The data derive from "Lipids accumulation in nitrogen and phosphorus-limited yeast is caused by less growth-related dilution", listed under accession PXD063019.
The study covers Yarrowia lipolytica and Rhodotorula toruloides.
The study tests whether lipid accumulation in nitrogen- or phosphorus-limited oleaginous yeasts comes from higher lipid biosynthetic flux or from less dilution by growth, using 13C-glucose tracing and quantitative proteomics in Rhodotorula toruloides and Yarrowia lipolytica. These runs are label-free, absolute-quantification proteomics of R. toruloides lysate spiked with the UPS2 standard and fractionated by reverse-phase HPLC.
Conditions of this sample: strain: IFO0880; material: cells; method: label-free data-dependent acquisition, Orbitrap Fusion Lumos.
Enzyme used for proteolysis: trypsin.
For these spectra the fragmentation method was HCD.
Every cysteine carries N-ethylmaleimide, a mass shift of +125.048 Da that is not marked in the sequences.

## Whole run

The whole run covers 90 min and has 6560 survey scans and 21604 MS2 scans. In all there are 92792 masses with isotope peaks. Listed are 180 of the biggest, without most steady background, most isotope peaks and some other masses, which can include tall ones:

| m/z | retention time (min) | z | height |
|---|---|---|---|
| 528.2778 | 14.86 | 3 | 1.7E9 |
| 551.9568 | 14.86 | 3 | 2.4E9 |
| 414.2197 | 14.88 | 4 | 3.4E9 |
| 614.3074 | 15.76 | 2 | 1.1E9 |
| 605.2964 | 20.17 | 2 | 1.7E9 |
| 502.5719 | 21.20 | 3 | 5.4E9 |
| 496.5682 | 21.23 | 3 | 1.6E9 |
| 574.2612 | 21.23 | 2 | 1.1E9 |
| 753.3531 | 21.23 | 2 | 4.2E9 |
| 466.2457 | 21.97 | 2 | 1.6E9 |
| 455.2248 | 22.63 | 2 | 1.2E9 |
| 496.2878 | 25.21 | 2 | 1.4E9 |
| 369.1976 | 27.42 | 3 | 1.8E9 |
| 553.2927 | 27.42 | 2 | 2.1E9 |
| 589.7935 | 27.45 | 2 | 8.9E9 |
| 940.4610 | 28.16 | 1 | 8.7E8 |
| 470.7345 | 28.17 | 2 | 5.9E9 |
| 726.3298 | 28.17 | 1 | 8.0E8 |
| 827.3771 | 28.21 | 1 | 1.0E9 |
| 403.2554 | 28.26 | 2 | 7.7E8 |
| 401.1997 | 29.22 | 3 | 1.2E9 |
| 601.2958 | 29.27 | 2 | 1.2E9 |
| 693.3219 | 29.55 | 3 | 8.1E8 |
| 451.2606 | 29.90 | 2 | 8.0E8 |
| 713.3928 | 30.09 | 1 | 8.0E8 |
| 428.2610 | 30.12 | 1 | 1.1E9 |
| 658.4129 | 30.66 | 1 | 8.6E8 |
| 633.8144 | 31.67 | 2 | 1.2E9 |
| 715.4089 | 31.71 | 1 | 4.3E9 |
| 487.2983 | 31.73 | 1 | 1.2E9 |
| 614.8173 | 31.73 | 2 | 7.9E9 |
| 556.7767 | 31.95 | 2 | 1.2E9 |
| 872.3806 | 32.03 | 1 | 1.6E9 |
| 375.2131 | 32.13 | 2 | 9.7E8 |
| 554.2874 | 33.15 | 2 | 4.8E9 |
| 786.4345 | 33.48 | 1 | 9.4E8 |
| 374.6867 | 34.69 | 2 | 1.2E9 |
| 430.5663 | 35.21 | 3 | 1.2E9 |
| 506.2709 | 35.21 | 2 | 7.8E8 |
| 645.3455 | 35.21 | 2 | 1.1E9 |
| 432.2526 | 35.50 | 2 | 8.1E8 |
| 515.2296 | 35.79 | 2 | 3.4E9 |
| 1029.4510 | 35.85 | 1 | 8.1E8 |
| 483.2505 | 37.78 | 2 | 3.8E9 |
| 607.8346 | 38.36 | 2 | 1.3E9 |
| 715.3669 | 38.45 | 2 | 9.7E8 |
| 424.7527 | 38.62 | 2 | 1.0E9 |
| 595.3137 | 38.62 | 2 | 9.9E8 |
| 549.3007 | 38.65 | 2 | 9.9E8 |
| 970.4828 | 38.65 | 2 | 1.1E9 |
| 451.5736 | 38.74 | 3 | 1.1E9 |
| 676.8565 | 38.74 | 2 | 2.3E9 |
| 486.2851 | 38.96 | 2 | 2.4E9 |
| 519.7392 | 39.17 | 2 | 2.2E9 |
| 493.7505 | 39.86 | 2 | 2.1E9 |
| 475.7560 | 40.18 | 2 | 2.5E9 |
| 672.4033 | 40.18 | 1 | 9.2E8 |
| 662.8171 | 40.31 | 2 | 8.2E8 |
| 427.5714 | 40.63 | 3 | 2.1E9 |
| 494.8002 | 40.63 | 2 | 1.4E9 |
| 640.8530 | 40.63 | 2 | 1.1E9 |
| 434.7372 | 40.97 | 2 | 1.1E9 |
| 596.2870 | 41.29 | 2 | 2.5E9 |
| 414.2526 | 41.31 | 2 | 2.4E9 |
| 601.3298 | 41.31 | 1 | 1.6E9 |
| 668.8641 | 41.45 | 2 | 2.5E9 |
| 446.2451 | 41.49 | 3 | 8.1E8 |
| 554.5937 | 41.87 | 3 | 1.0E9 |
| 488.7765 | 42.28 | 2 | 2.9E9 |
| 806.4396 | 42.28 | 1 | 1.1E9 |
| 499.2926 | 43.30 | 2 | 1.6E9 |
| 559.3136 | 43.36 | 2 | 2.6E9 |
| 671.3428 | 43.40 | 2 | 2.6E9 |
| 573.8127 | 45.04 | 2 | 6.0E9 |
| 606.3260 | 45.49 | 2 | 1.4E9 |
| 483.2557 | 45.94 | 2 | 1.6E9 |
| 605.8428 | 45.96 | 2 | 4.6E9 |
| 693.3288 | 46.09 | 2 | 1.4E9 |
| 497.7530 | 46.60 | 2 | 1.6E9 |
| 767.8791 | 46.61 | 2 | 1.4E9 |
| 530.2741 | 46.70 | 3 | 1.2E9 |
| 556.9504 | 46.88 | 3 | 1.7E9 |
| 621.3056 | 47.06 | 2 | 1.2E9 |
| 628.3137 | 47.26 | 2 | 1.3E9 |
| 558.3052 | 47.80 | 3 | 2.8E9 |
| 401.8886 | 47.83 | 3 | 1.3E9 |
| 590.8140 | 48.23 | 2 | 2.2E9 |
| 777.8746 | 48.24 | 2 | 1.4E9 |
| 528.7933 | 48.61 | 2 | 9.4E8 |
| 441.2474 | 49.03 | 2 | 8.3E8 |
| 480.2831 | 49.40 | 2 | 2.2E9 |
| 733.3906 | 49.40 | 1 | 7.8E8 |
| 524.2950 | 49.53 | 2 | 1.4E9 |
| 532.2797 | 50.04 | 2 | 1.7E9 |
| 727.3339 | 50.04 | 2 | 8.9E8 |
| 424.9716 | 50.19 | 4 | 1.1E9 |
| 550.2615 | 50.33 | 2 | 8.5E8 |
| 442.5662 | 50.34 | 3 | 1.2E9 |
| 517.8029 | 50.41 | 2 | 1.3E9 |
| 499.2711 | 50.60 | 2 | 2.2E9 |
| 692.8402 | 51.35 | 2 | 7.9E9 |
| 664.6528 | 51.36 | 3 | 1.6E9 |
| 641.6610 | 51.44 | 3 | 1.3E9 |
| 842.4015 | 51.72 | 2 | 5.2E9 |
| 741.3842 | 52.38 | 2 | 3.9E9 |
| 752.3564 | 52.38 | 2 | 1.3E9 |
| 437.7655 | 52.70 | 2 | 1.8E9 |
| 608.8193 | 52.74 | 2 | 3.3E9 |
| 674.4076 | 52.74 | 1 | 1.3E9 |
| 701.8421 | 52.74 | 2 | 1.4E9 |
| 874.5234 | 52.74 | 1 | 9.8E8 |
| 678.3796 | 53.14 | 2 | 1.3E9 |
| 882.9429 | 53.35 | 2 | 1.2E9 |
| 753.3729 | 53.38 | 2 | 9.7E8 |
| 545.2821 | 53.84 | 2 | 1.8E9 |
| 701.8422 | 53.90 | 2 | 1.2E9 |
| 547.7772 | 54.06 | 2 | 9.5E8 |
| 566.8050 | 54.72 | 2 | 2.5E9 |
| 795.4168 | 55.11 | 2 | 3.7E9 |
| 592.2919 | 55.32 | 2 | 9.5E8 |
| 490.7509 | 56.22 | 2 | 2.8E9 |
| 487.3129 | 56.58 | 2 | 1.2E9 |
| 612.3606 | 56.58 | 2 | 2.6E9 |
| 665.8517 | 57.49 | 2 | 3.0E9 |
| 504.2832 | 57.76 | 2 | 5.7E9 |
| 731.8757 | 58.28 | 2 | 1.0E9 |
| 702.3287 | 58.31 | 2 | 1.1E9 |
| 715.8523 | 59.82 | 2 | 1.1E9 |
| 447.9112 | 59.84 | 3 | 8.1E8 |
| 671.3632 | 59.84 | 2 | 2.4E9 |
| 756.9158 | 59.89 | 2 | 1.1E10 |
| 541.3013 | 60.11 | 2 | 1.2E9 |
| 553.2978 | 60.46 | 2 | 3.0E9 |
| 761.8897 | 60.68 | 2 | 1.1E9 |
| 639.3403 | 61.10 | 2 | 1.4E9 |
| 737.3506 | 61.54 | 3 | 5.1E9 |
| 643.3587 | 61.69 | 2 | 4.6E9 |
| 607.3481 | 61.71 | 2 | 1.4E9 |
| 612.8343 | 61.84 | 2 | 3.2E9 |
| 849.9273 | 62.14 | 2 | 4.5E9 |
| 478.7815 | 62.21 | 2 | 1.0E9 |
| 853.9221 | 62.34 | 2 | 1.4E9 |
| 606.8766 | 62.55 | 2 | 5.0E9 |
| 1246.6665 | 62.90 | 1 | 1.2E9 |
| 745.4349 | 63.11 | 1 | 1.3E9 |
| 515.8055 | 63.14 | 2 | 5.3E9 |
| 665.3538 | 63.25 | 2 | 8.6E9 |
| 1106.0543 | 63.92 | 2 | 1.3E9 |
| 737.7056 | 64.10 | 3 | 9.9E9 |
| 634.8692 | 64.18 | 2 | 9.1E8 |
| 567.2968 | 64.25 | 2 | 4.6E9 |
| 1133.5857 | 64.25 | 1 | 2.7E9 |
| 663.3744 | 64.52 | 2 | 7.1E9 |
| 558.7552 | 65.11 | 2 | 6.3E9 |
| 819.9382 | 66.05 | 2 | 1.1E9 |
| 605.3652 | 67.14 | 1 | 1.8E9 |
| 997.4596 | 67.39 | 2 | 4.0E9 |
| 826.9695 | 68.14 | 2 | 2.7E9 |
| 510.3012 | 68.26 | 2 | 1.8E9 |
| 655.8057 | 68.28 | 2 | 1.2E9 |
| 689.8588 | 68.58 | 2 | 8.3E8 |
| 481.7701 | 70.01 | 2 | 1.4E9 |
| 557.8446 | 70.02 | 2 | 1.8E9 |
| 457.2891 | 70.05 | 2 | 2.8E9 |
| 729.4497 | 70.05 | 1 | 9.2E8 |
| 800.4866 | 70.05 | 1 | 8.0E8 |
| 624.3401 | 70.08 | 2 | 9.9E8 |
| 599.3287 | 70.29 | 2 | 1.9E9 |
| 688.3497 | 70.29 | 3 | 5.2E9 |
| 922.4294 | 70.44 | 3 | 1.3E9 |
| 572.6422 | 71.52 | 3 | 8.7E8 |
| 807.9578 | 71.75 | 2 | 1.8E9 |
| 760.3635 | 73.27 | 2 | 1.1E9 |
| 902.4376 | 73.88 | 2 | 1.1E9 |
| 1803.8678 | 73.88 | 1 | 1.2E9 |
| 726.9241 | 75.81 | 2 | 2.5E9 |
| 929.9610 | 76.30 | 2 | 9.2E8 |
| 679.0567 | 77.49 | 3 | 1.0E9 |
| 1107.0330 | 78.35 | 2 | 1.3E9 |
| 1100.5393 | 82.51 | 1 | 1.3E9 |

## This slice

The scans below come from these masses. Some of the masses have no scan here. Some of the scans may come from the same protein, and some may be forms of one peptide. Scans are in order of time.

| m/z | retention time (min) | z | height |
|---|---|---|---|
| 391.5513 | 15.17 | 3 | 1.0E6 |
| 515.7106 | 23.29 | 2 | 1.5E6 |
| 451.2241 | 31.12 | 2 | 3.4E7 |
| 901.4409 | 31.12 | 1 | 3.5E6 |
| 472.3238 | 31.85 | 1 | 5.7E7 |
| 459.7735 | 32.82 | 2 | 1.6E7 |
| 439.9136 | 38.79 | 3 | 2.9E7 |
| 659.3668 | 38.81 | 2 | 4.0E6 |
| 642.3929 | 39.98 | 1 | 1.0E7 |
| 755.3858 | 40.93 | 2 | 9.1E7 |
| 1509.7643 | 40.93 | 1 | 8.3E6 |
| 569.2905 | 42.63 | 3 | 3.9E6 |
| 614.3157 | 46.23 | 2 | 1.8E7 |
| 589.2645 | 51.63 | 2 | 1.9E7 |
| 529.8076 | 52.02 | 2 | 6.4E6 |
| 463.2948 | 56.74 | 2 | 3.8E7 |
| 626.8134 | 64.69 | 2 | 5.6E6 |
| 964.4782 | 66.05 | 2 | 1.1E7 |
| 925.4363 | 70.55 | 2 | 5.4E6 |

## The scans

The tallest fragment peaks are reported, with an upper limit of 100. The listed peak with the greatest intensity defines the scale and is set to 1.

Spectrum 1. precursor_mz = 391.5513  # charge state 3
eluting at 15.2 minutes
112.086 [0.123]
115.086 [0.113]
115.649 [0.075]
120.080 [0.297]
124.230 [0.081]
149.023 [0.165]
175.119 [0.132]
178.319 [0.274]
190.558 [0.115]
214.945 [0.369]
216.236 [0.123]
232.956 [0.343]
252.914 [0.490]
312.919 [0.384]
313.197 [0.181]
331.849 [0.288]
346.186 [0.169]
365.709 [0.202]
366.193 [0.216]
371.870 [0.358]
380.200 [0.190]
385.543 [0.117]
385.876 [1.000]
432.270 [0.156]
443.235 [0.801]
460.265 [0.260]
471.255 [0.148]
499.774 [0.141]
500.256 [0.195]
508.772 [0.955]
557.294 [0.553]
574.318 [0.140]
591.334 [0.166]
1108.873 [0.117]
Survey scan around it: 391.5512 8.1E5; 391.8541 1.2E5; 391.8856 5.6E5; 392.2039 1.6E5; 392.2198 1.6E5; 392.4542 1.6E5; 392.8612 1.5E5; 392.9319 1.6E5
Call: RGVFNRPNGR
How sure: confident
Source protein: Sidoreflexin (AAT19DRAFT_16278, A0A2T0A692)
Ions assigned: 175.119 y1 | 346.186 y3 | 443.235 y4 | 508.772 y9^2 | 313.197 b3 | 460.265 b4 | 574.318 b5 | 365.709 b6^2 | 471.255 b8^2 | 499.774 b9^2 | 500.256 y9-NH3^2 | 432.270 a4 | 385.543 p-H2O^3 | 385.876 p-NH3^3 | 112.086 imm R-NH3 | 120.080 imm F

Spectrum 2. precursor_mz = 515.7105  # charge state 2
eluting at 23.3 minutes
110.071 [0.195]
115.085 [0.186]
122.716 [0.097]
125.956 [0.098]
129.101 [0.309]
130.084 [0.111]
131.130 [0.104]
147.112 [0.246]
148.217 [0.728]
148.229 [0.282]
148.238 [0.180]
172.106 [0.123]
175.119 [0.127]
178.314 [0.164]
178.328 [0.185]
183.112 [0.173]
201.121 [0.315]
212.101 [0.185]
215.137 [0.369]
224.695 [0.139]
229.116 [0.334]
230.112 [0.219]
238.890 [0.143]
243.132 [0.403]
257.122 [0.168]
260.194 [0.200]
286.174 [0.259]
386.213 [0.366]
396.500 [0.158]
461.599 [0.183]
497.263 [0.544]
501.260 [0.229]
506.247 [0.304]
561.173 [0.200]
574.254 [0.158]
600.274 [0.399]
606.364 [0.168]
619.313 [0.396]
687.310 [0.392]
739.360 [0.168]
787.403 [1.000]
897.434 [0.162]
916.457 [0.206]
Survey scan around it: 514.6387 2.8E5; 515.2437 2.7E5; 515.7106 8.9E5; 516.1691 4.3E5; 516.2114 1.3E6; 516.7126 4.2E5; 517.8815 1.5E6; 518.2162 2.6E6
Call: no confident match

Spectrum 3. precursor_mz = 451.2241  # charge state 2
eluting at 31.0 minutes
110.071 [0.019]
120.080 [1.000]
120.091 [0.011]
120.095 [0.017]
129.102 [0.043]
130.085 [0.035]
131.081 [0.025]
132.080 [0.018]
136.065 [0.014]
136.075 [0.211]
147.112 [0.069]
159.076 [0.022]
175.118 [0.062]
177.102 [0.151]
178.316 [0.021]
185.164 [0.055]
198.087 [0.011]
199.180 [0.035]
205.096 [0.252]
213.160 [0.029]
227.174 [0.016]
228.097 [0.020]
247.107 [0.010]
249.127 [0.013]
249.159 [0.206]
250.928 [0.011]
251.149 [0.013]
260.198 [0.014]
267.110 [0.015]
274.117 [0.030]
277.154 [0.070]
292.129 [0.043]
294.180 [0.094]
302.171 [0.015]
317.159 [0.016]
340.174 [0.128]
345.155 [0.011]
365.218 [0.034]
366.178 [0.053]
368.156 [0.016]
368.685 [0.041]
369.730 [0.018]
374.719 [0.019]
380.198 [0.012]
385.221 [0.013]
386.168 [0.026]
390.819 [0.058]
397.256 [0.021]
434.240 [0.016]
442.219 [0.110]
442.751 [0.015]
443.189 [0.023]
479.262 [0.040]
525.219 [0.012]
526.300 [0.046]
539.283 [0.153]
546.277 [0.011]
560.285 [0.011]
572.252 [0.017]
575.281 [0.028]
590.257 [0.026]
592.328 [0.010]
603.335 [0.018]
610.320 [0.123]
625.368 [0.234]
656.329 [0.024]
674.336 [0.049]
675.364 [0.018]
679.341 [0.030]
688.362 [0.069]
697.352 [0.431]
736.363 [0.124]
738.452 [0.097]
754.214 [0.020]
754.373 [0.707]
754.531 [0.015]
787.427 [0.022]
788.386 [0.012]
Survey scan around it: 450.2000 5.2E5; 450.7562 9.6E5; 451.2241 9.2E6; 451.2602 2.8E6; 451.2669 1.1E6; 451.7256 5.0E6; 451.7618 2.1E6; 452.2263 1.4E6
Call: FGSASSAFK
How sure: confident
Source protein: BY PROTMAP: gi|647395232|emb|CDR36495.1| RHTO0S02e02938g1_1 [Rhodosporidium toruloides] (FGENESH: predicted gene_17.175, A0A0K3CVV4)
Ions assigned: 147.112 y1 | 294.180 y2 | 365.218 y3 | 539.283 y5 | 610.320 y6 | 697.352 y7 | 754.373 y8 | 205.096 b2 | 292.129 b3 | 129.102 y1-H2O | 130.085 y1-NH3 | 277.154 y2-NH3 | 434.240 y4-H2O | 679.341 y7-H2O | 340.174 y7-H2O^2 | 736.363 y8-H2O | 368.685 y8-H2O^2 | 274.117 b3-H2O | 345.155 b4-H2O | 590.257 b7-H2O | 177.102 a2 | 442.219 p-H2O^2 | 131.081 internal SA-CO | 159.076 internal SA | 120.080 imm F
Probably mixed in: YLVEHIK, 2+, precursor 451.26. Ions: 260.198 y2 | 397.256 y3 | 526.300 y4 | 625.368 y5 | 738.452 y6

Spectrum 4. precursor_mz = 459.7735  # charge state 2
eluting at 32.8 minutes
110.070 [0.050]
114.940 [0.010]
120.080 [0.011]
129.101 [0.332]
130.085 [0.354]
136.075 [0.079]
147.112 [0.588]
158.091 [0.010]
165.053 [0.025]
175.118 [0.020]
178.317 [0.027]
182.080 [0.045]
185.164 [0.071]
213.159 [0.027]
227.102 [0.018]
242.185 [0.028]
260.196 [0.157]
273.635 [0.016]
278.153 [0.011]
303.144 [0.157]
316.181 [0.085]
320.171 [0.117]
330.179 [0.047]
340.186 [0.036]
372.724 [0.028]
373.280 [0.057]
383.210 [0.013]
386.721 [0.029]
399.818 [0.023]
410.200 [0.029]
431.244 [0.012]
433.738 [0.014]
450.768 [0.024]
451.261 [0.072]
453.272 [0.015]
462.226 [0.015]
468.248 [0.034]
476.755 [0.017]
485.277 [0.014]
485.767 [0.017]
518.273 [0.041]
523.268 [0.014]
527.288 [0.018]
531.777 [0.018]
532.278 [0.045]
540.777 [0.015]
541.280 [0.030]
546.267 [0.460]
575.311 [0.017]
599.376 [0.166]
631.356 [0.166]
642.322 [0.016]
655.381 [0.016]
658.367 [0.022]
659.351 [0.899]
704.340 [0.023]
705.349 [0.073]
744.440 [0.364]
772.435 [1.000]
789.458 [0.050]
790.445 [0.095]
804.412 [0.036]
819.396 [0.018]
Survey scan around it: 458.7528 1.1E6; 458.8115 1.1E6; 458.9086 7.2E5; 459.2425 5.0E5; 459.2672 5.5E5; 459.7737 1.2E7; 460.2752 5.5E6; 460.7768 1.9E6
Call: YRPELLK
How sure: doubtful
Source protein: fumarate reductase (NADH) (RHTO0S_11e07008g, A0A061B9B8), if the peptide is right
Ions assigned: 147.112 y1 | 260.196 y2 | 373.280 y3 | 599.376 y5 | 320.171 b2 | 546.267 b4 | 273.635 b4^2 | 659.351 b5 | 330.179 b5^2 | 772.435 b6 | 386.721 b6^2 | 129.101 y1-H2O | 130.085 y1-NH3 | 242.185 y2-H2O | 303.144 b2-NH3 | 642.322 b5-NH3 | 518.273 a4 | 631.356 a5 | 744.440 a6 | 450.768 p-H2O^2 | 451.261 p-NH3^2 | 227.102 internal PE | 340.186 internal PEL | 453.272 internal PELL | 136.075 imm Y

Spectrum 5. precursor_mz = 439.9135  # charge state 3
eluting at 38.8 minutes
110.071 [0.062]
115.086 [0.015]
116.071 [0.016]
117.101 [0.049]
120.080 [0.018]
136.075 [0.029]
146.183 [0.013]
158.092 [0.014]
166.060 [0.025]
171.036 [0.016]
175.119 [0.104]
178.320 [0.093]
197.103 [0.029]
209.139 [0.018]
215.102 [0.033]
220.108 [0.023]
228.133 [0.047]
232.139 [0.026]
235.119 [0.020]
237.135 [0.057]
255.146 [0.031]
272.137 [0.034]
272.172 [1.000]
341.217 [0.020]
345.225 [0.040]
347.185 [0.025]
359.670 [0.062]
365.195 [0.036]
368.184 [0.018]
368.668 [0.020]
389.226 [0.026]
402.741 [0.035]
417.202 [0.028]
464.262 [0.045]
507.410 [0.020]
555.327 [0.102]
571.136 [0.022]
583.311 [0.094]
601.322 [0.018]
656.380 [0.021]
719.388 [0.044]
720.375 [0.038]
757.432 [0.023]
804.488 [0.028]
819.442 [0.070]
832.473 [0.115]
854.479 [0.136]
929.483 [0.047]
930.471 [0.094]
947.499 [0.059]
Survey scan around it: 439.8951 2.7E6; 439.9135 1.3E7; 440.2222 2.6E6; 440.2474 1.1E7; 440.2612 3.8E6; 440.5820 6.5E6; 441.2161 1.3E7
Call: VQVHPTGLVDPR
How sure: confident
Source protein: fumarate reductase (NADH) (RHTO0S_11e07008g, A0A061B9B8)
Ions assigned: 175.119 y1 | 272.172 y2 | 656.380 y6 | 757.432 y7 | 854.479 y8 | 228.133 b2 | 464.262 b4 | 719.388 b7 | 832.473 b8 | 158.092 y1-NH3 | 255.146 y2-NH3 | 601.322 y11-NH3^2 | 209.139 internal VH-CO | 215.102 internal VD | 235.119 internal HP | 237.135 internal VH | 365.195 internal QVH | 583.311 internal PTGLVD | 110.071 imm H

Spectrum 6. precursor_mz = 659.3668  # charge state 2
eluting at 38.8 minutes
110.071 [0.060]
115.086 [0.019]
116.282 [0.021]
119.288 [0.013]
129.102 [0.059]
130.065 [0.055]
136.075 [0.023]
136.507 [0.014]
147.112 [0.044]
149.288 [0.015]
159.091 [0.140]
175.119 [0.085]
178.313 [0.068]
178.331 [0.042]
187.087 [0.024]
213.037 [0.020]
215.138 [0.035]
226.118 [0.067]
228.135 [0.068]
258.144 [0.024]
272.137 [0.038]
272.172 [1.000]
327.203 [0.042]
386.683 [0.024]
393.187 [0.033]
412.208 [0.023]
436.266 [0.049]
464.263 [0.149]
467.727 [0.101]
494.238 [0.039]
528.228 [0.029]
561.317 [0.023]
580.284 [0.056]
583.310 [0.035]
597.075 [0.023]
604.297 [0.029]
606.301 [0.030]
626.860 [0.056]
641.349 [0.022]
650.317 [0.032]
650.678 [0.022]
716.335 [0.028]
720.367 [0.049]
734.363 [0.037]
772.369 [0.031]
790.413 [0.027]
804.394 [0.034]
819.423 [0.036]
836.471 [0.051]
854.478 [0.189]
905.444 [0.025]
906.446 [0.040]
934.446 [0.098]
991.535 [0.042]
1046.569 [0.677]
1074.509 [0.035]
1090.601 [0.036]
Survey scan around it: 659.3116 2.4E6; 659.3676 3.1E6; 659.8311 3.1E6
The same neutral mass as scan 5, at another charge and at about the same time. The peaks in common include that scan's b2, b4, y1, y2 and y8.
Call: VQVHPTGLVDPR
How sure: confident
Source protein: fumarate reductase (NADH) (RHTO0S_11e07008g, A0A061B9B8)
Ions assigned: 175.119 y1 | 272.172 y2 | 854.478 y8 | 991.535 y9 | 1090.601 y10 | 228.135 b2 | 327.203 b3 | 464.263 b4 | 561.317 b5 | 1046.569 b10 | 836.471 y8-H2O | 436.266 a4 | 393.187 internal HPTG | 583.310 internal PTGLVD | 110.071 imm H

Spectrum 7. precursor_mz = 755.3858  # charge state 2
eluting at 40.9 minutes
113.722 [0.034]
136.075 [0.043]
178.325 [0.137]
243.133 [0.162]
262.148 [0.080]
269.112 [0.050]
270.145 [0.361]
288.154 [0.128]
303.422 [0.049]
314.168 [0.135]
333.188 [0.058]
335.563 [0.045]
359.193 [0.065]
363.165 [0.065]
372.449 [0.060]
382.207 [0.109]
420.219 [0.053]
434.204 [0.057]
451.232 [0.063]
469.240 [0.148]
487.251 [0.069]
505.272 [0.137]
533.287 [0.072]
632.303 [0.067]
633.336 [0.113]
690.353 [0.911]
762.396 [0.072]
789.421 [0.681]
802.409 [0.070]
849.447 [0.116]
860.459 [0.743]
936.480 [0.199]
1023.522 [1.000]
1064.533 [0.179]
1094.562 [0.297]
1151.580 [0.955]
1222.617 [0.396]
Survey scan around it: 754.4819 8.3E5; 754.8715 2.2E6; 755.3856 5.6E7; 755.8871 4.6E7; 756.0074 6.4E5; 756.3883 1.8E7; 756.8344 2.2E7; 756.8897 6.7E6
Call: SSIAGAYAVGQTAASR
How sure: confident
Source protein: Sidoreflexin (AAT19DRAFT_16278, A0A2T0A692)
Ions assigned: 262.148 y2 | 333.188 y3 | 505.272 y5 | 633.336 y6 | 690.353 y7 | 789.421 y8 | 860.459 y9 | 1023.522 y10 | 1094.562 y11 | 1151.580 y12 | 1222.617 y13 | 288.154 b3 | 359.193 b4 | 487.251 b6 | 270.145 b3-H2O | 469.240 b6-H2O | 632.303 b7-H2O | 802.409 b9-H2O | 363.165 internal AGAY | 136.075 imm Y
Probably mixed in: LEAMQSSAASLSASR, 2+, precursor 754.87. Ions: 243.133 b2 | 420.219 y4 | 849.447 y9 | 936.480 y10 | 1064.533 y11

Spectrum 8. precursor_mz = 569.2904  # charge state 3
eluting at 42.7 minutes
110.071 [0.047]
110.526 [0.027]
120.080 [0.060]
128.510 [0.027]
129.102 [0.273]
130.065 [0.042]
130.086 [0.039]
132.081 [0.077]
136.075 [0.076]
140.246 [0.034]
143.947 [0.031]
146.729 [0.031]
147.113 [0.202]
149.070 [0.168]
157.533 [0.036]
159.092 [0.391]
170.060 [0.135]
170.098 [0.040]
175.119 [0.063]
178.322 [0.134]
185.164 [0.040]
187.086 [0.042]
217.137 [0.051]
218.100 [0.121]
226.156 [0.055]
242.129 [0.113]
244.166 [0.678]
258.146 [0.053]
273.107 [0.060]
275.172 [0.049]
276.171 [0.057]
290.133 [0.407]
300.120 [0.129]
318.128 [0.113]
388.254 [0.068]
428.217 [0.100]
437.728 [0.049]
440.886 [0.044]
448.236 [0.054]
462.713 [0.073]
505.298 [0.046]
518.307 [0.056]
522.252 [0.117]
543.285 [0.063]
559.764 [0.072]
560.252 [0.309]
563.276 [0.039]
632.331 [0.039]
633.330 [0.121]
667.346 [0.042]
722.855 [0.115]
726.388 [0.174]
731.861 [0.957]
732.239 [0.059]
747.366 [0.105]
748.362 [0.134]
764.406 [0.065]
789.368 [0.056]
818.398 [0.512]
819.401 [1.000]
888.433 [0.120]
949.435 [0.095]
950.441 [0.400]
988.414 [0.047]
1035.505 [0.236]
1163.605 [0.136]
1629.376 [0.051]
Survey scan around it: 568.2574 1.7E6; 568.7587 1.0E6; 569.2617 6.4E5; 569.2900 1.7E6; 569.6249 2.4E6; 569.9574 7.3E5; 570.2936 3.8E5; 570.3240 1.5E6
Call: EMRDGISVFKPSDPK
How sure: leaning
Source protein: Sidoreflexin (AAT19DRAFT_16278, A0A2T0A692), if the peptide is right
Ions assigned: 147.113 y1 | 244.166 y2 | 543.285 y5 | 789.368 b7 | 888.433 b8 | 1035.505 b9 | 1163.605 b10 | 731.861 b13^2 | 130.086 y1-NH3 | 226.156 y2-H2O | 428.217 y4-H2O | 722.855 b13-H2O^2 | 258.146 internal GIS | 300.120 internal PSD | 120.080 imm F

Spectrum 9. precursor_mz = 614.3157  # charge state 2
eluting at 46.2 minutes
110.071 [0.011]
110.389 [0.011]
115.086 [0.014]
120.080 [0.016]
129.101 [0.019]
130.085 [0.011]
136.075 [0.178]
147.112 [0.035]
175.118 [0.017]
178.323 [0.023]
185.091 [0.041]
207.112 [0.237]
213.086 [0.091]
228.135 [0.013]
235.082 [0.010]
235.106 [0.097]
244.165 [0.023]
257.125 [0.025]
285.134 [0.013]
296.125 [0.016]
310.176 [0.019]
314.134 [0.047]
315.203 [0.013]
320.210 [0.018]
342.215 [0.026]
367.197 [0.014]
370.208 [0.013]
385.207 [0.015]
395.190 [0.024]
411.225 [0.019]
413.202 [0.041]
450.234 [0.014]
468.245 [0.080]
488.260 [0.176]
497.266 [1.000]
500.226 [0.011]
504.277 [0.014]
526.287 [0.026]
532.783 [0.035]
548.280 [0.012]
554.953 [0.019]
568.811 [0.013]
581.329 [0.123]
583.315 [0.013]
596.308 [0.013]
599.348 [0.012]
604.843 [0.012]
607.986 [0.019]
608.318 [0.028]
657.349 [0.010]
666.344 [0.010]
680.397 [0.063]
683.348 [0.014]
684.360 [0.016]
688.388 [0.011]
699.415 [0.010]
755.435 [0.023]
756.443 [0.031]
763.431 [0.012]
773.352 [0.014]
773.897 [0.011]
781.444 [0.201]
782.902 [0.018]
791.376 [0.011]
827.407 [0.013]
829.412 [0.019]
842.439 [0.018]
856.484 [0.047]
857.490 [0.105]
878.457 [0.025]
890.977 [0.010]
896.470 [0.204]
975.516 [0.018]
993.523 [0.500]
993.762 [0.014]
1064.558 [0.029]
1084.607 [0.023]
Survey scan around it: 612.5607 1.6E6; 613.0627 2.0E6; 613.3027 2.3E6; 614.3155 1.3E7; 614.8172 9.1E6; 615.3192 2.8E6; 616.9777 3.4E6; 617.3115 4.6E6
Call: YAPDTVIGTYK
How sure: confident
Source protein: fumarate reductase (NADH) (RHTO0S_11e07008g, A0A061B9B8)
Ions assigned: 147.112 y1 | 310.176 y2 | 411.225 y3 | 468.245 y4 | 581.329 y5 | 680.397 y6 | 781.444 y7 | 896.470 y8 | 993.523 y9 | 497.266 y9^2 | 1064.558 y10 | 532.783 y10^2 | 235.106 b2 | 129.101 y1-H2O | 130.085 y1-NH3 | 450.234 y4-H2O | 763.431 y7-H2O | 878.457 y8-H2O | 975.516 y9-H2O | 488.260 y9-H2O^2 | 207.112 a2 | 185.091 internal PD-CO | 213.086 internal PD | 296.125 internal PDT-H2O | 314.134 internal PDT | 413.202 internal PDTV | 526.287 internal PDTVI | 136.075 imm Y
Probably mixed in: AAGGITGVGNIAPK, 2+, precursor 613.35. Ions: 244.165 y2 | 257.125 b4 | 315.203 y3 | 370.208 b5 | 599.348 y6 | 755.435 y8 | 856.484 y9

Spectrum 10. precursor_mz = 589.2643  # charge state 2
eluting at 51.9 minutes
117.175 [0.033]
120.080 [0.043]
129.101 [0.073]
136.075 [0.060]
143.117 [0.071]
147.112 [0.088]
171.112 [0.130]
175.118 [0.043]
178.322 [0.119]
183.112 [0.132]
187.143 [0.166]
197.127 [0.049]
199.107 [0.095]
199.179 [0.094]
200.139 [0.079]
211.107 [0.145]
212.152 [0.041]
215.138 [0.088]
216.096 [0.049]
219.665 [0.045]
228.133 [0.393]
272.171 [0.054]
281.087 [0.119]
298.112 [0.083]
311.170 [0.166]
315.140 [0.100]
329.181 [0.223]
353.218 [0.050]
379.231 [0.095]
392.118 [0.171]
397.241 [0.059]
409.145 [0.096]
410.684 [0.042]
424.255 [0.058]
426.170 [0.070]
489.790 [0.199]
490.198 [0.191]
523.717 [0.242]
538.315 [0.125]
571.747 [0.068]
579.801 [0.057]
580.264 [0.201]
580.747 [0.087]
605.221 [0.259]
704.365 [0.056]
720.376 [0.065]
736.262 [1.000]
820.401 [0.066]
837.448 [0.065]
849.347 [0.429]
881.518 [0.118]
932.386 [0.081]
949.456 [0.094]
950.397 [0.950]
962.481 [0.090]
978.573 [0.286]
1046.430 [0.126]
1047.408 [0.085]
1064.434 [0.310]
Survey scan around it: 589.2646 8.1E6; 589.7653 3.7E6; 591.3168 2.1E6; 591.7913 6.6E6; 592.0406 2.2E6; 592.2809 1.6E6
Call: LNTIMDCDK
How sure: confident
Source protein: BY PROTMAP: gi|472586765|gb|EMS24284.1| ABC metal ion transporter, putative [Rhodosporidium toruloides NP11] gi|647398178|emb|CDR41822.1| RHTO0S06e06766g1_1 [Rhodosporidium toruloides] (FGENESH: predicted gene_3.451, A0A0K3C8S5)
Ions assigned: 147.112 y1 | 490.198 y3 | 605.221 y4 | 736.262 y5 | 849.347 y6 | 950.397 y7 | 1064.434 y8 | 228.133 b2 | 329.181 b3 | 129.101 y1-H2O | 932.386 y7-H2O | 1046.430 y8-H2O | 1047.408 y8-NH3 | 523.717 y8-H2O^2 | 211.107 b2-NH3 | 311.170 b3-H2O | 424.255 b4-H2O | 200.139 a2 | 580.264 p-H2O^2 | 580.747 p-NH3^2 | 187.143 internal TI-CO | 197.127 internal TI-H2O | 215.138 internal TI | 216.096 internal NT

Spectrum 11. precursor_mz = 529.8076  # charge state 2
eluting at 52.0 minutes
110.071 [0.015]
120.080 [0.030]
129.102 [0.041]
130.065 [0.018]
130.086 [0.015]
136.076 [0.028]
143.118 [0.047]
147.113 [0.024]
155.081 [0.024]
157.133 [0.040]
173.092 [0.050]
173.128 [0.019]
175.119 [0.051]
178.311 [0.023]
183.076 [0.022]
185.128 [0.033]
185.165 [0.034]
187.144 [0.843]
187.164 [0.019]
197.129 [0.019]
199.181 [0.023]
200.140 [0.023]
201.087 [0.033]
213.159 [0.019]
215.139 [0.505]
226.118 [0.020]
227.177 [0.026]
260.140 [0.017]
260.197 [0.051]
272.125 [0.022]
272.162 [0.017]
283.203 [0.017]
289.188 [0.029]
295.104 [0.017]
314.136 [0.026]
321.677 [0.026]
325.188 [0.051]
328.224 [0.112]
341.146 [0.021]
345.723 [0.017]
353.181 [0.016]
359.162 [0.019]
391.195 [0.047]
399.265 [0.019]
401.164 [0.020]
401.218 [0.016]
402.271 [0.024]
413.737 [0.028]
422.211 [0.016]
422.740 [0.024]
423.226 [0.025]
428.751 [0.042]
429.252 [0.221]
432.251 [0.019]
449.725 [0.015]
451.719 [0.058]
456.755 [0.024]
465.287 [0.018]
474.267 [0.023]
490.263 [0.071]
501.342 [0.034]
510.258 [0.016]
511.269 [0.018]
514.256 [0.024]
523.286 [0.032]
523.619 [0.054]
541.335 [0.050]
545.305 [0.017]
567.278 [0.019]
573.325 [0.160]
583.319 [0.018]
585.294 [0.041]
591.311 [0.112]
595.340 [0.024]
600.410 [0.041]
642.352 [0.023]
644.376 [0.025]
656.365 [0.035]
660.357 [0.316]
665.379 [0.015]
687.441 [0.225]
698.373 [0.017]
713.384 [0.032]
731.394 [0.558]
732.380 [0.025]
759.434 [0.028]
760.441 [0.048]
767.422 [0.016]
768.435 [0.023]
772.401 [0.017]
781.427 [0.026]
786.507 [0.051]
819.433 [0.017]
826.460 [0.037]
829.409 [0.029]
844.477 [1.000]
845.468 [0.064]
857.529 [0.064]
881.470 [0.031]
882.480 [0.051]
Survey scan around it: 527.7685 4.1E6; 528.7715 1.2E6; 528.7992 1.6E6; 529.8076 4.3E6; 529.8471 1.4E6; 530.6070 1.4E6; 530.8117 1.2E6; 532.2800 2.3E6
Call: TLLASPTDLK
How sure: confident
Source protein: Sidoreflexin (AAT19DRAFT_16278, A0A2T0A692)
Ions assigned: 147.113 y1 | 260.197 y2 | 573.325 y5 | 660.357 y6 | 731.394 y7 | 844.477 y8 | 422.740 y8^2 | 215.139 b2 | 328.224 b3 | 399.265 b4 | 129.102 y1-H2O | 130.086 y1-NH3 | 642.352 y6-H2O | 321.677 y6-H2O^2 | 713.384 y7-H2O | 826.460 y8-H2O | 413.737 y8-H2O^2 | 197.129 b2-H2O | 187.144 a2 | 157.133 internal LA-CO | 185.128 internal LA | 199.181 internal LL-CO | 227.177 internal LL | 272.162 internal LAS | 314.136 internal PTD | 401.164 internal SPTD

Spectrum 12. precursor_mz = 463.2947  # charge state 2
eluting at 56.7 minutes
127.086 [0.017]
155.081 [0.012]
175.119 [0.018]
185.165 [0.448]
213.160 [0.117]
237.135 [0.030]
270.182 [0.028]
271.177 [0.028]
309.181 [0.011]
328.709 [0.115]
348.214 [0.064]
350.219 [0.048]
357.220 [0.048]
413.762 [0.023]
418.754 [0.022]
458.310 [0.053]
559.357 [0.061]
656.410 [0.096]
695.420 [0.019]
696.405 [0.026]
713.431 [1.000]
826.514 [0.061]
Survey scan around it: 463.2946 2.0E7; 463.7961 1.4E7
Call: VIGPTGLLR
How sure: confident
Source protein: BY PROTMAP: gi|472586765|gb|EMS24284.1| ABC metal ion transporter, putative [Rhodosporidium toruloides NP11] gi|647398178|emb|CDR41822.1| RHTO0S06e06766g1_1 [Rhodosporidium toruloides] (FGENESH: predicted gene_3.451, A0A0K3C8S5)
Ions assigned: 175.119 y1 | 458.310 y4 | 559.357 y5 | 656.410 y6 | 328.709 y6^2 | 713.431 y7 | 357.220 y7^2 | 826.514 y8 | 413.762 y8^2 | 213.160 b2 | 270.182 b3 | 271.177 y2-NH3 | 695.420 y7-H2O | 696.405 y7-NH3 | 348.214 y7-H2O^2 | 185.165 a2 | 127.086 internal GP-CO | 155.081 internal GP

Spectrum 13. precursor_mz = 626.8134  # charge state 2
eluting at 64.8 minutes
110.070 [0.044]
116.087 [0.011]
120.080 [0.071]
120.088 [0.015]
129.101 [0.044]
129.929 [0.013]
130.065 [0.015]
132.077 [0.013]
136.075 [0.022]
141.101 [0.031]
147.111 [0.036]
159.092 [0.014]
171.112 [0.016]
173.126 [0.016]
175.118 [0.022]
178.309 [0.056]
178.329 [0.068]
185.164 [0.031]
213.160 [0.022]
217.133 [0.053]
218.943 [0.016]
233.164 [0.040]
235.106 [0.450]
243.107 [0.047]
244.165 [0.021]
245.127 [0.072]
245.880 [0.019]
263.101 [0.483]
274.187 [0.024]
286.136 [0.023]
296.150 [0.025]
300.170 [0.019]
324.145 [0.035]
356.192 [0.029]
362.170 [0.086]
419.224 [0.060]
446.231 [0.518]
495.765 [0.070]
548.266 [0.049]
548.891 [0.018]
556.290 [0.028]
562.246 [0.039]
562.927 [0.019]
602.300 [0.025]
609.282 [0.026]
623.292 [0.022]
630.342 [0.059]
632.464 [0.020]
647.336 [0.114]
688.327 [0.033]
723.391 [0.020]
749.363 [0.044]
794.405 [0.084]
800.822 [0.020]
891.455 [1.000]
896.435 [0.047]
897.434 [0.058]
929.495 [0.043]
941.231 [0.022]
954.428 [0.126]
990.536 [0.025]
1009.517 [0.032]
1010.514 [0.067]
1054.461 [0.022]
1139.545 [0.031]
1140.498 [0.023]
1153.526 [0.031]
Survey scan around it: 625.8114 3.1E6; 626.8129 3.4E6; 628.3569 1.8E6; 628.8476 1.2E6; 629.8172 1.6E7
Call: DFVPFVESQGK
How sure: confident
Source protein: BY PROTMAP: gi|472586765|gb|EMS24284.1| ABC metal ion transporter, putative [Rhodosporidium toruloides NP11] gi|647398178|emb|CDR41822.1| RHTO0S06e06766g1_1 [Rhodosporidium toruloides] (FGENESH: predicted gene_3.451, A0A0K3C8S5)
Ions assigned: 147.111 y1 | 419.224 y4 | 548.266 y5 | 647.336 y6 | 794.405 y7 | 891.455 y8 | 446.231 y8^2 | 495.765 y9^2 | 263.101 b2 | 362.170 b3 | 129.101 y1-H2O | 235.106 a2 | 217.133 internal PF-CO | 245.127 internal PF | 688.327 internal PFVESQ | 120.080 imm F

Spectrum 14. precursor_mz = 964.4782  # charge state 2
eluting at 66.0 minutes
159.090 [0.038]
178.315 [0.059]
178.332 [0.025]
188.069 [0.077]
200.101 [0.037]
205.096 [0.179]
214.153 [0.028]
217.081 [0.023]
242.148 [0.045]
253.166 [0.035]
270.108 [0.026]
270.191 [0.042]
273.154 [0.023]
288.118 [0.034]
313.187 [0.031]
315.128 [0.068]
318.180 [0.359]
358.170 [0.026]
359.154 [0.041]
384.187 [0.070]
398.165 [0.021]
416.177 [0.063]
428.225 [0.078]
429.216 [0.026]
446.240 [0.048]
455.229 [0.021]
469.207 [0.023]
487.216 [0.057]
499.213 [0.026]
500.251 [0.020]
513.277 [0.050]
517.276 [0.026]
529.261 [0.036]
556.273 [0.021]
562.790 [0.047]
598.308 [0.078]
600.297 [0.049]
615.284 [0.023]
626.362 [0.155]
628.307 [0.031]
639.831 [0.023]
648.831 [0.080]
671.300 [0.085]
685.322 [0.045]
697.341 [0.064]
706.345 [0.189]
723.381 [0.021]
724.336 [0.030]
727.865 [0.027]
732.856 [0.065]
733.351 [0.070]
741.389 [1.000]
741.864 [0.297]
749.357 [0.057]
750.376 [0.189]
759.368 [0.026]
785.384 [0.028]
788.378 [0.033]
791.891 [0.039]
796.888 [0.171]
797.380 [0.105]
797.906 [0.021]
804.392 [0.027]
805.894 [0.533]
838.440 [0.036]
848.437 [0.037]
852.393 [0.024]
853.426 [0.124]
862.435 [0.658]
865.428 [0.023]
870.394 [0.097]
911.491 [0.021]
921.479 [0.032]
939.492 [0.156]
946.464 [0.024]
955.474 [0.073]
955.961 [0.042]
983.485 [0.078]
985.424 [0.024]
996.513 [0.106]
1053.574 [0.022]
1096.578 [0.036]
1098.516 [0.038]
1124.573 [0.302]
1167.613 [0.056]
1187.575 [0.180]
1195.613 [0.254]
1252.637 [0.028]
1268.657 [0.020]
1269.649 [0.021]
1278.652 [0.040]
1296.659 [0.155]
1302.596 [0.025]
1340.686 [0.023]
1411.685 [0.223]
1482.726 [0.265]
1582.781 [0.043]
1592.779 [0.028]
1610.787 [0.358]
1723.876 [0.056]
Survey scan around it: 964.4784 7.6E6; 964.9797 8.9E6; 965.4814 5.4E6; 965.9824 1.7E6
Call: LRENLDPTGQATDAQLW
How sure: confident
Source protein: BY PROTMAP: gi|472586765|gb|EMS24284.1| ABC metal ion transporter, putative [Rhodosporidium toruloides NP11] gi|647398178|emb|CDR41822.1| RHTO0S06e06766g1_1 [Rhodosporidium toruloides] (FGENESH: predicted gene_3.451, A0A0K3C8S5)
Ions assigned: 205.096 y1 | 318.180 y2 | 446.240 y3 | 517.276 y4 | 733.351 y6 | 804.392 y7 | 1187.575 y11 | 1302.596 y12 | 270.191 b2 | 513.277 b4 | 626.362 b5 | 741.389 b6 | 838.440 b7 | 939.492 b8 | 996.513 b9 | 1124.573 b10 | 562.790 b10^2 | 1195.613 b11 | 598.308 b11^2 | 1296.659 b12 | 648.831 b12^2 | 1411.685 b13 | 706.345 b13^2 | 1482.726 b14 | 741.864 b14^2 | 1610.787 b15 | 805.894 b15^2 | 1723.876 b16 | 862.435 b16^2 | 429.216 y3-NH3 | 500.251 y4-NH3 | 615.284 y5-NH3 | 253.166 b2-NH3 | 723.381 b6-H2O | 921.479 b8-H2O | 1278.652 b12-H2O | 639.831 b12-H2O^2 | 697.341 b13-H2O^2 | 732.856 b14-H2O^2 | 1592.779 b15-H2O | 796.888 b15-H2O^2 | 797.380 b15-NH3^2 | 853.426 b16-H2O^2 | 911.491 a8 | 1096.578 a10 | 1167.613 a11 | 1268.657 a12 | 1582.781 a15 | 955.474 p-H2O^2 | 955.961 p-NH3^2 | 200.101 internal QA | 214.153 internal QL-CO | 217.081 internal TD | 242.148 internal QL | 270.108 internal ATD-H2O | 288.118 internal ATD | 313.187 internal AQL | 315.128 internal DAQ | 358.170 internal TGQA | 359.154 internal ATDA | 384.187 internal PTGQ | 416.177 internal QATD | 455.229 internal PTGQA | 556.273 internal PTGQAT | 159.090 imm W

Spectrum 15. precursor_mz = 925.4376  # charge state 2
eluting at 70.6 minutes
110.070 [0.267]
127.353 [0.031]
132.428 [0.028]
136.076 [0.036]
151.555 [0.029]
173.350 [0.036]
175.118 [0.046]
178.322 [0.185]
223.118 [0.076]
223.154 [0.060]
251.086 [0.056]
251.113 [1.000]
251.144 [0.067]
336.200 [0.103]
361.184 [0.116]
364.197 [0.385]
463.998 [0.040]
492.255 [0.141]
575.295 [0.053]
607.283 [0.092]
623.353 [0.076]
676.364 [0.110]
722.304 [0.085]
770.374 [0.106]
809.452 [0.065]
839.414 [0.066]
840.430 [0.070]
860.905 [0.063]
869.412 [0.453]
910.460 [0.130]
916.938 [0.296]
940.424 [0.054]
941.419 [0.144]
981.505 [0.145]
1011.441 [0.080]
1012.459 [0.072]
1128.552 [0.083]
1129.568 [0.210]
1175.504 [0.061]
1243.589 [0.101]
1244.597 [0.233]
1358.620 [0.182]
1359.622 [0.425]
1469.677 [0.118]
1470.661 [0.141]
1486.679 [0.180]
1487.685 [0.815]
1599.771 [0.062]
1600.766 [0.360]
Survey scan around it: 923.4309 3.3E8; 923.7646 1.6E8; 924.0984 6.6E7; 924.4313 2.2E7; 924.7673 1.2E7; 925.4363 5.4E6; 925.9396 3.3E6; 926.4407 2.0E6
Call: [+42.0106]-AHIQDDFAAYTTIGER
How sure: confident
Source protein: PCI domain-containing protein (FGENESH: predicted gene_6.287, A0A0K3CCL8)
Ions assigned: 175.118 y1 | 361.184 y3 | 676.364 y6 | 839.414 y7 | 910.460 y8 | 981.505 y9 | 1128.552 y10 | 1243.589 y11 | 1358.620 y12 | 1486.679 y13 | 1599.771 y14 | 251.113 b2 | 364.197 b3 | 492.255 b4 | 607.283 b5 | 722.304 b6 | 940.424 b8 | 1011.441 b9 | 1469.677 y13-NH3 | 223.118 a2 | 336.200 a3 | 916.938 p-NH3^2 | 110.070 imm H | 136.076 imm Y

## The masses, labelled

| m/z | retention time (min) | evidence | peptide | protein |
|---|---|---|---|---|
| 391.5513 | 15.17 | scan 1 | RGVFNRPNGR | Sidoreflexin (A0A2T0A692) |
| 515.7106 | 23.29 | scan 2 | unlabelled | - |
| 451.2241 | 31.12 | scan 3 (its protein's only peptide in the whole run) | FGSASSAFK | BY PROTMAP: gi|647395232|emb|CDR36495.1| RHTO0S02e02938g1_1 [Rhodosporidium toruloides] (A0A0K3CVV4) (rests on one peptide) |
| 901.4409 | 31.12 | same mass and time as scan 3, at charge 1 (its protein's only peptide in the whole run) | FGSASSAFK | BY PROTMAP: gi|647395232|emb|CDR36495.1| RHTO0S02e02938g1_1 [Rhodosporidium toruloides] (A0A0K3CVV4) (rests on one peptide) |
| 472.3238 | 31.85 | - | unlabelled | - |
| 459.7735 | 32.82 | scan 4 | YRPELLK (only a guess) | fumarate reductase (NADH) (A0A061B9B8), if the peptide is right |
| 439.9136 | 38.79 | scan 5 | VQVHPTGLVDPR | fumarate reductase (NADH) (A0A061B9B8) |
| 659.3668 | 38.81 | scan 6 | VQVHPTGLVDPR | fumarate reductase (NADH) (A0A061B9B8) |
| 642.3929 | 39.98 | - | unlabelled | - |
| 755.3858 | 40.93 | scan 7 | SSIAGAYAVGQTAASR | Sidoreflexin (A0A2T0A692) |
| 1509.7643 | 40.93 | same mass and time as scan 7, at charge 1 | SSIAGAYAVGQTAASR | Sidoreflexin (A0A2T0A692) |
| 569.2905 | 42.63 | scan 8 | EMRDGISVFKPSDPK (uncertain) | Sidoreflexin (A0A2T0A692), if the peptide is right |
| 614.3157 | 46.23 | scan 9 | YAPDTVIGTYK | fumarate reductase (NADH) (A0A061B9B8) |
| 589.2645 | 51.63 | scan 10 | LNTIMDCDK | BY PROTMAP: gi|472586765|gb|EMS24284.1| ABC metal ion transporter, putative [Rhodosporidium toruloides NP11] gi|647398178|emb|CDR41822.1| RHTO0S06e06766g1_1 [Rhodosporidium toruloides] (A0A0K3C8S5) |
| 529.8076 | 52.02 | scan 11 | TLLASPTDLK | Sidoreflexin (A0A2T0A692) |
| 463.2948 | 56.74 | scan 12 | VIGPTGLLR | BY PROTMAP: gi|472586765|gb|EMS24284.1| ABC metal ion transporter, putative [Rhodosporidium toruloides NP11] gi|647398178|emb|CDR41822.1| RHTO0S06e06766g1_1 [Rhodosporidium toruloides] (A0A0K3C8S5) |
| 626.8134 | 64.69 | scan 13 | DFVPFVESQGK | BY PROTMAP: gi|472586765|gb|EMS24284.1| ABC metal ion transporter, putative [Rhodosporidium toruloides NP11] gi|647398178|emb|CDR41822.1| RHTO0S06e06766g1_1 [Rhodosporidium toruloides] (A0A0K3C8S5) |
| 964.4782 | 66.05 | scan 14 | LRENLDPTGQATDAQLW | BY PROTMAP: gi|472586765|gb|EMS24284.1| ABC metal ion transporter, putative [Rhodosporidium toruloides NP11] gi|647398178|emb|CDR41822.1| RHTO0S06e06766g1_1 [Rhodosporidium toruloides] (A0A0K3C8S5) |
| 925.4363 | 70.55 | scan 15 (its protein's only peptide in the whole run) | [+42.0106]-AHIQDDFAAYTTIGER | PCI domain-containing protein (A0A0K3CCL8) (rests on one peptide) |

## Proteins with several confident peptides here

- Scans 1, 7 and 11: 3 peptides of Sidoreflexin (AAT19DRAFT_16278, A0A2T0A692). These scans cover residues 47-56, 248-263 and 284-293 of its 348 residues. Scan 8 may belong here too.
- Scans 5, 6 and 9: 2 peptides of fumarate reductase (NADH) (RHTO0S_11e07008g, A0A061B9B8). These scans cover residues 245-256 and 622-632 of its 633 residues. Scan 4 may belong here too.
- Scans 10, 12, 13 and 14: 4 peptides of BY PROTMAP: gi|472586765|gb|EMS24284.1| ABC metal ion transporter, putative [Rhodosporidium toruloides NP11] gi|647398178|emb|CDR41822.1| RHTO0S06e06766g1_1 [Rhodosporidium toruloides] (FGENESH: predicted gene_3.451, A0A0K3C8S5). These scans cover residues 210-220, 858-866, 1436-1452 and 1540-1548 of its 1611 residues.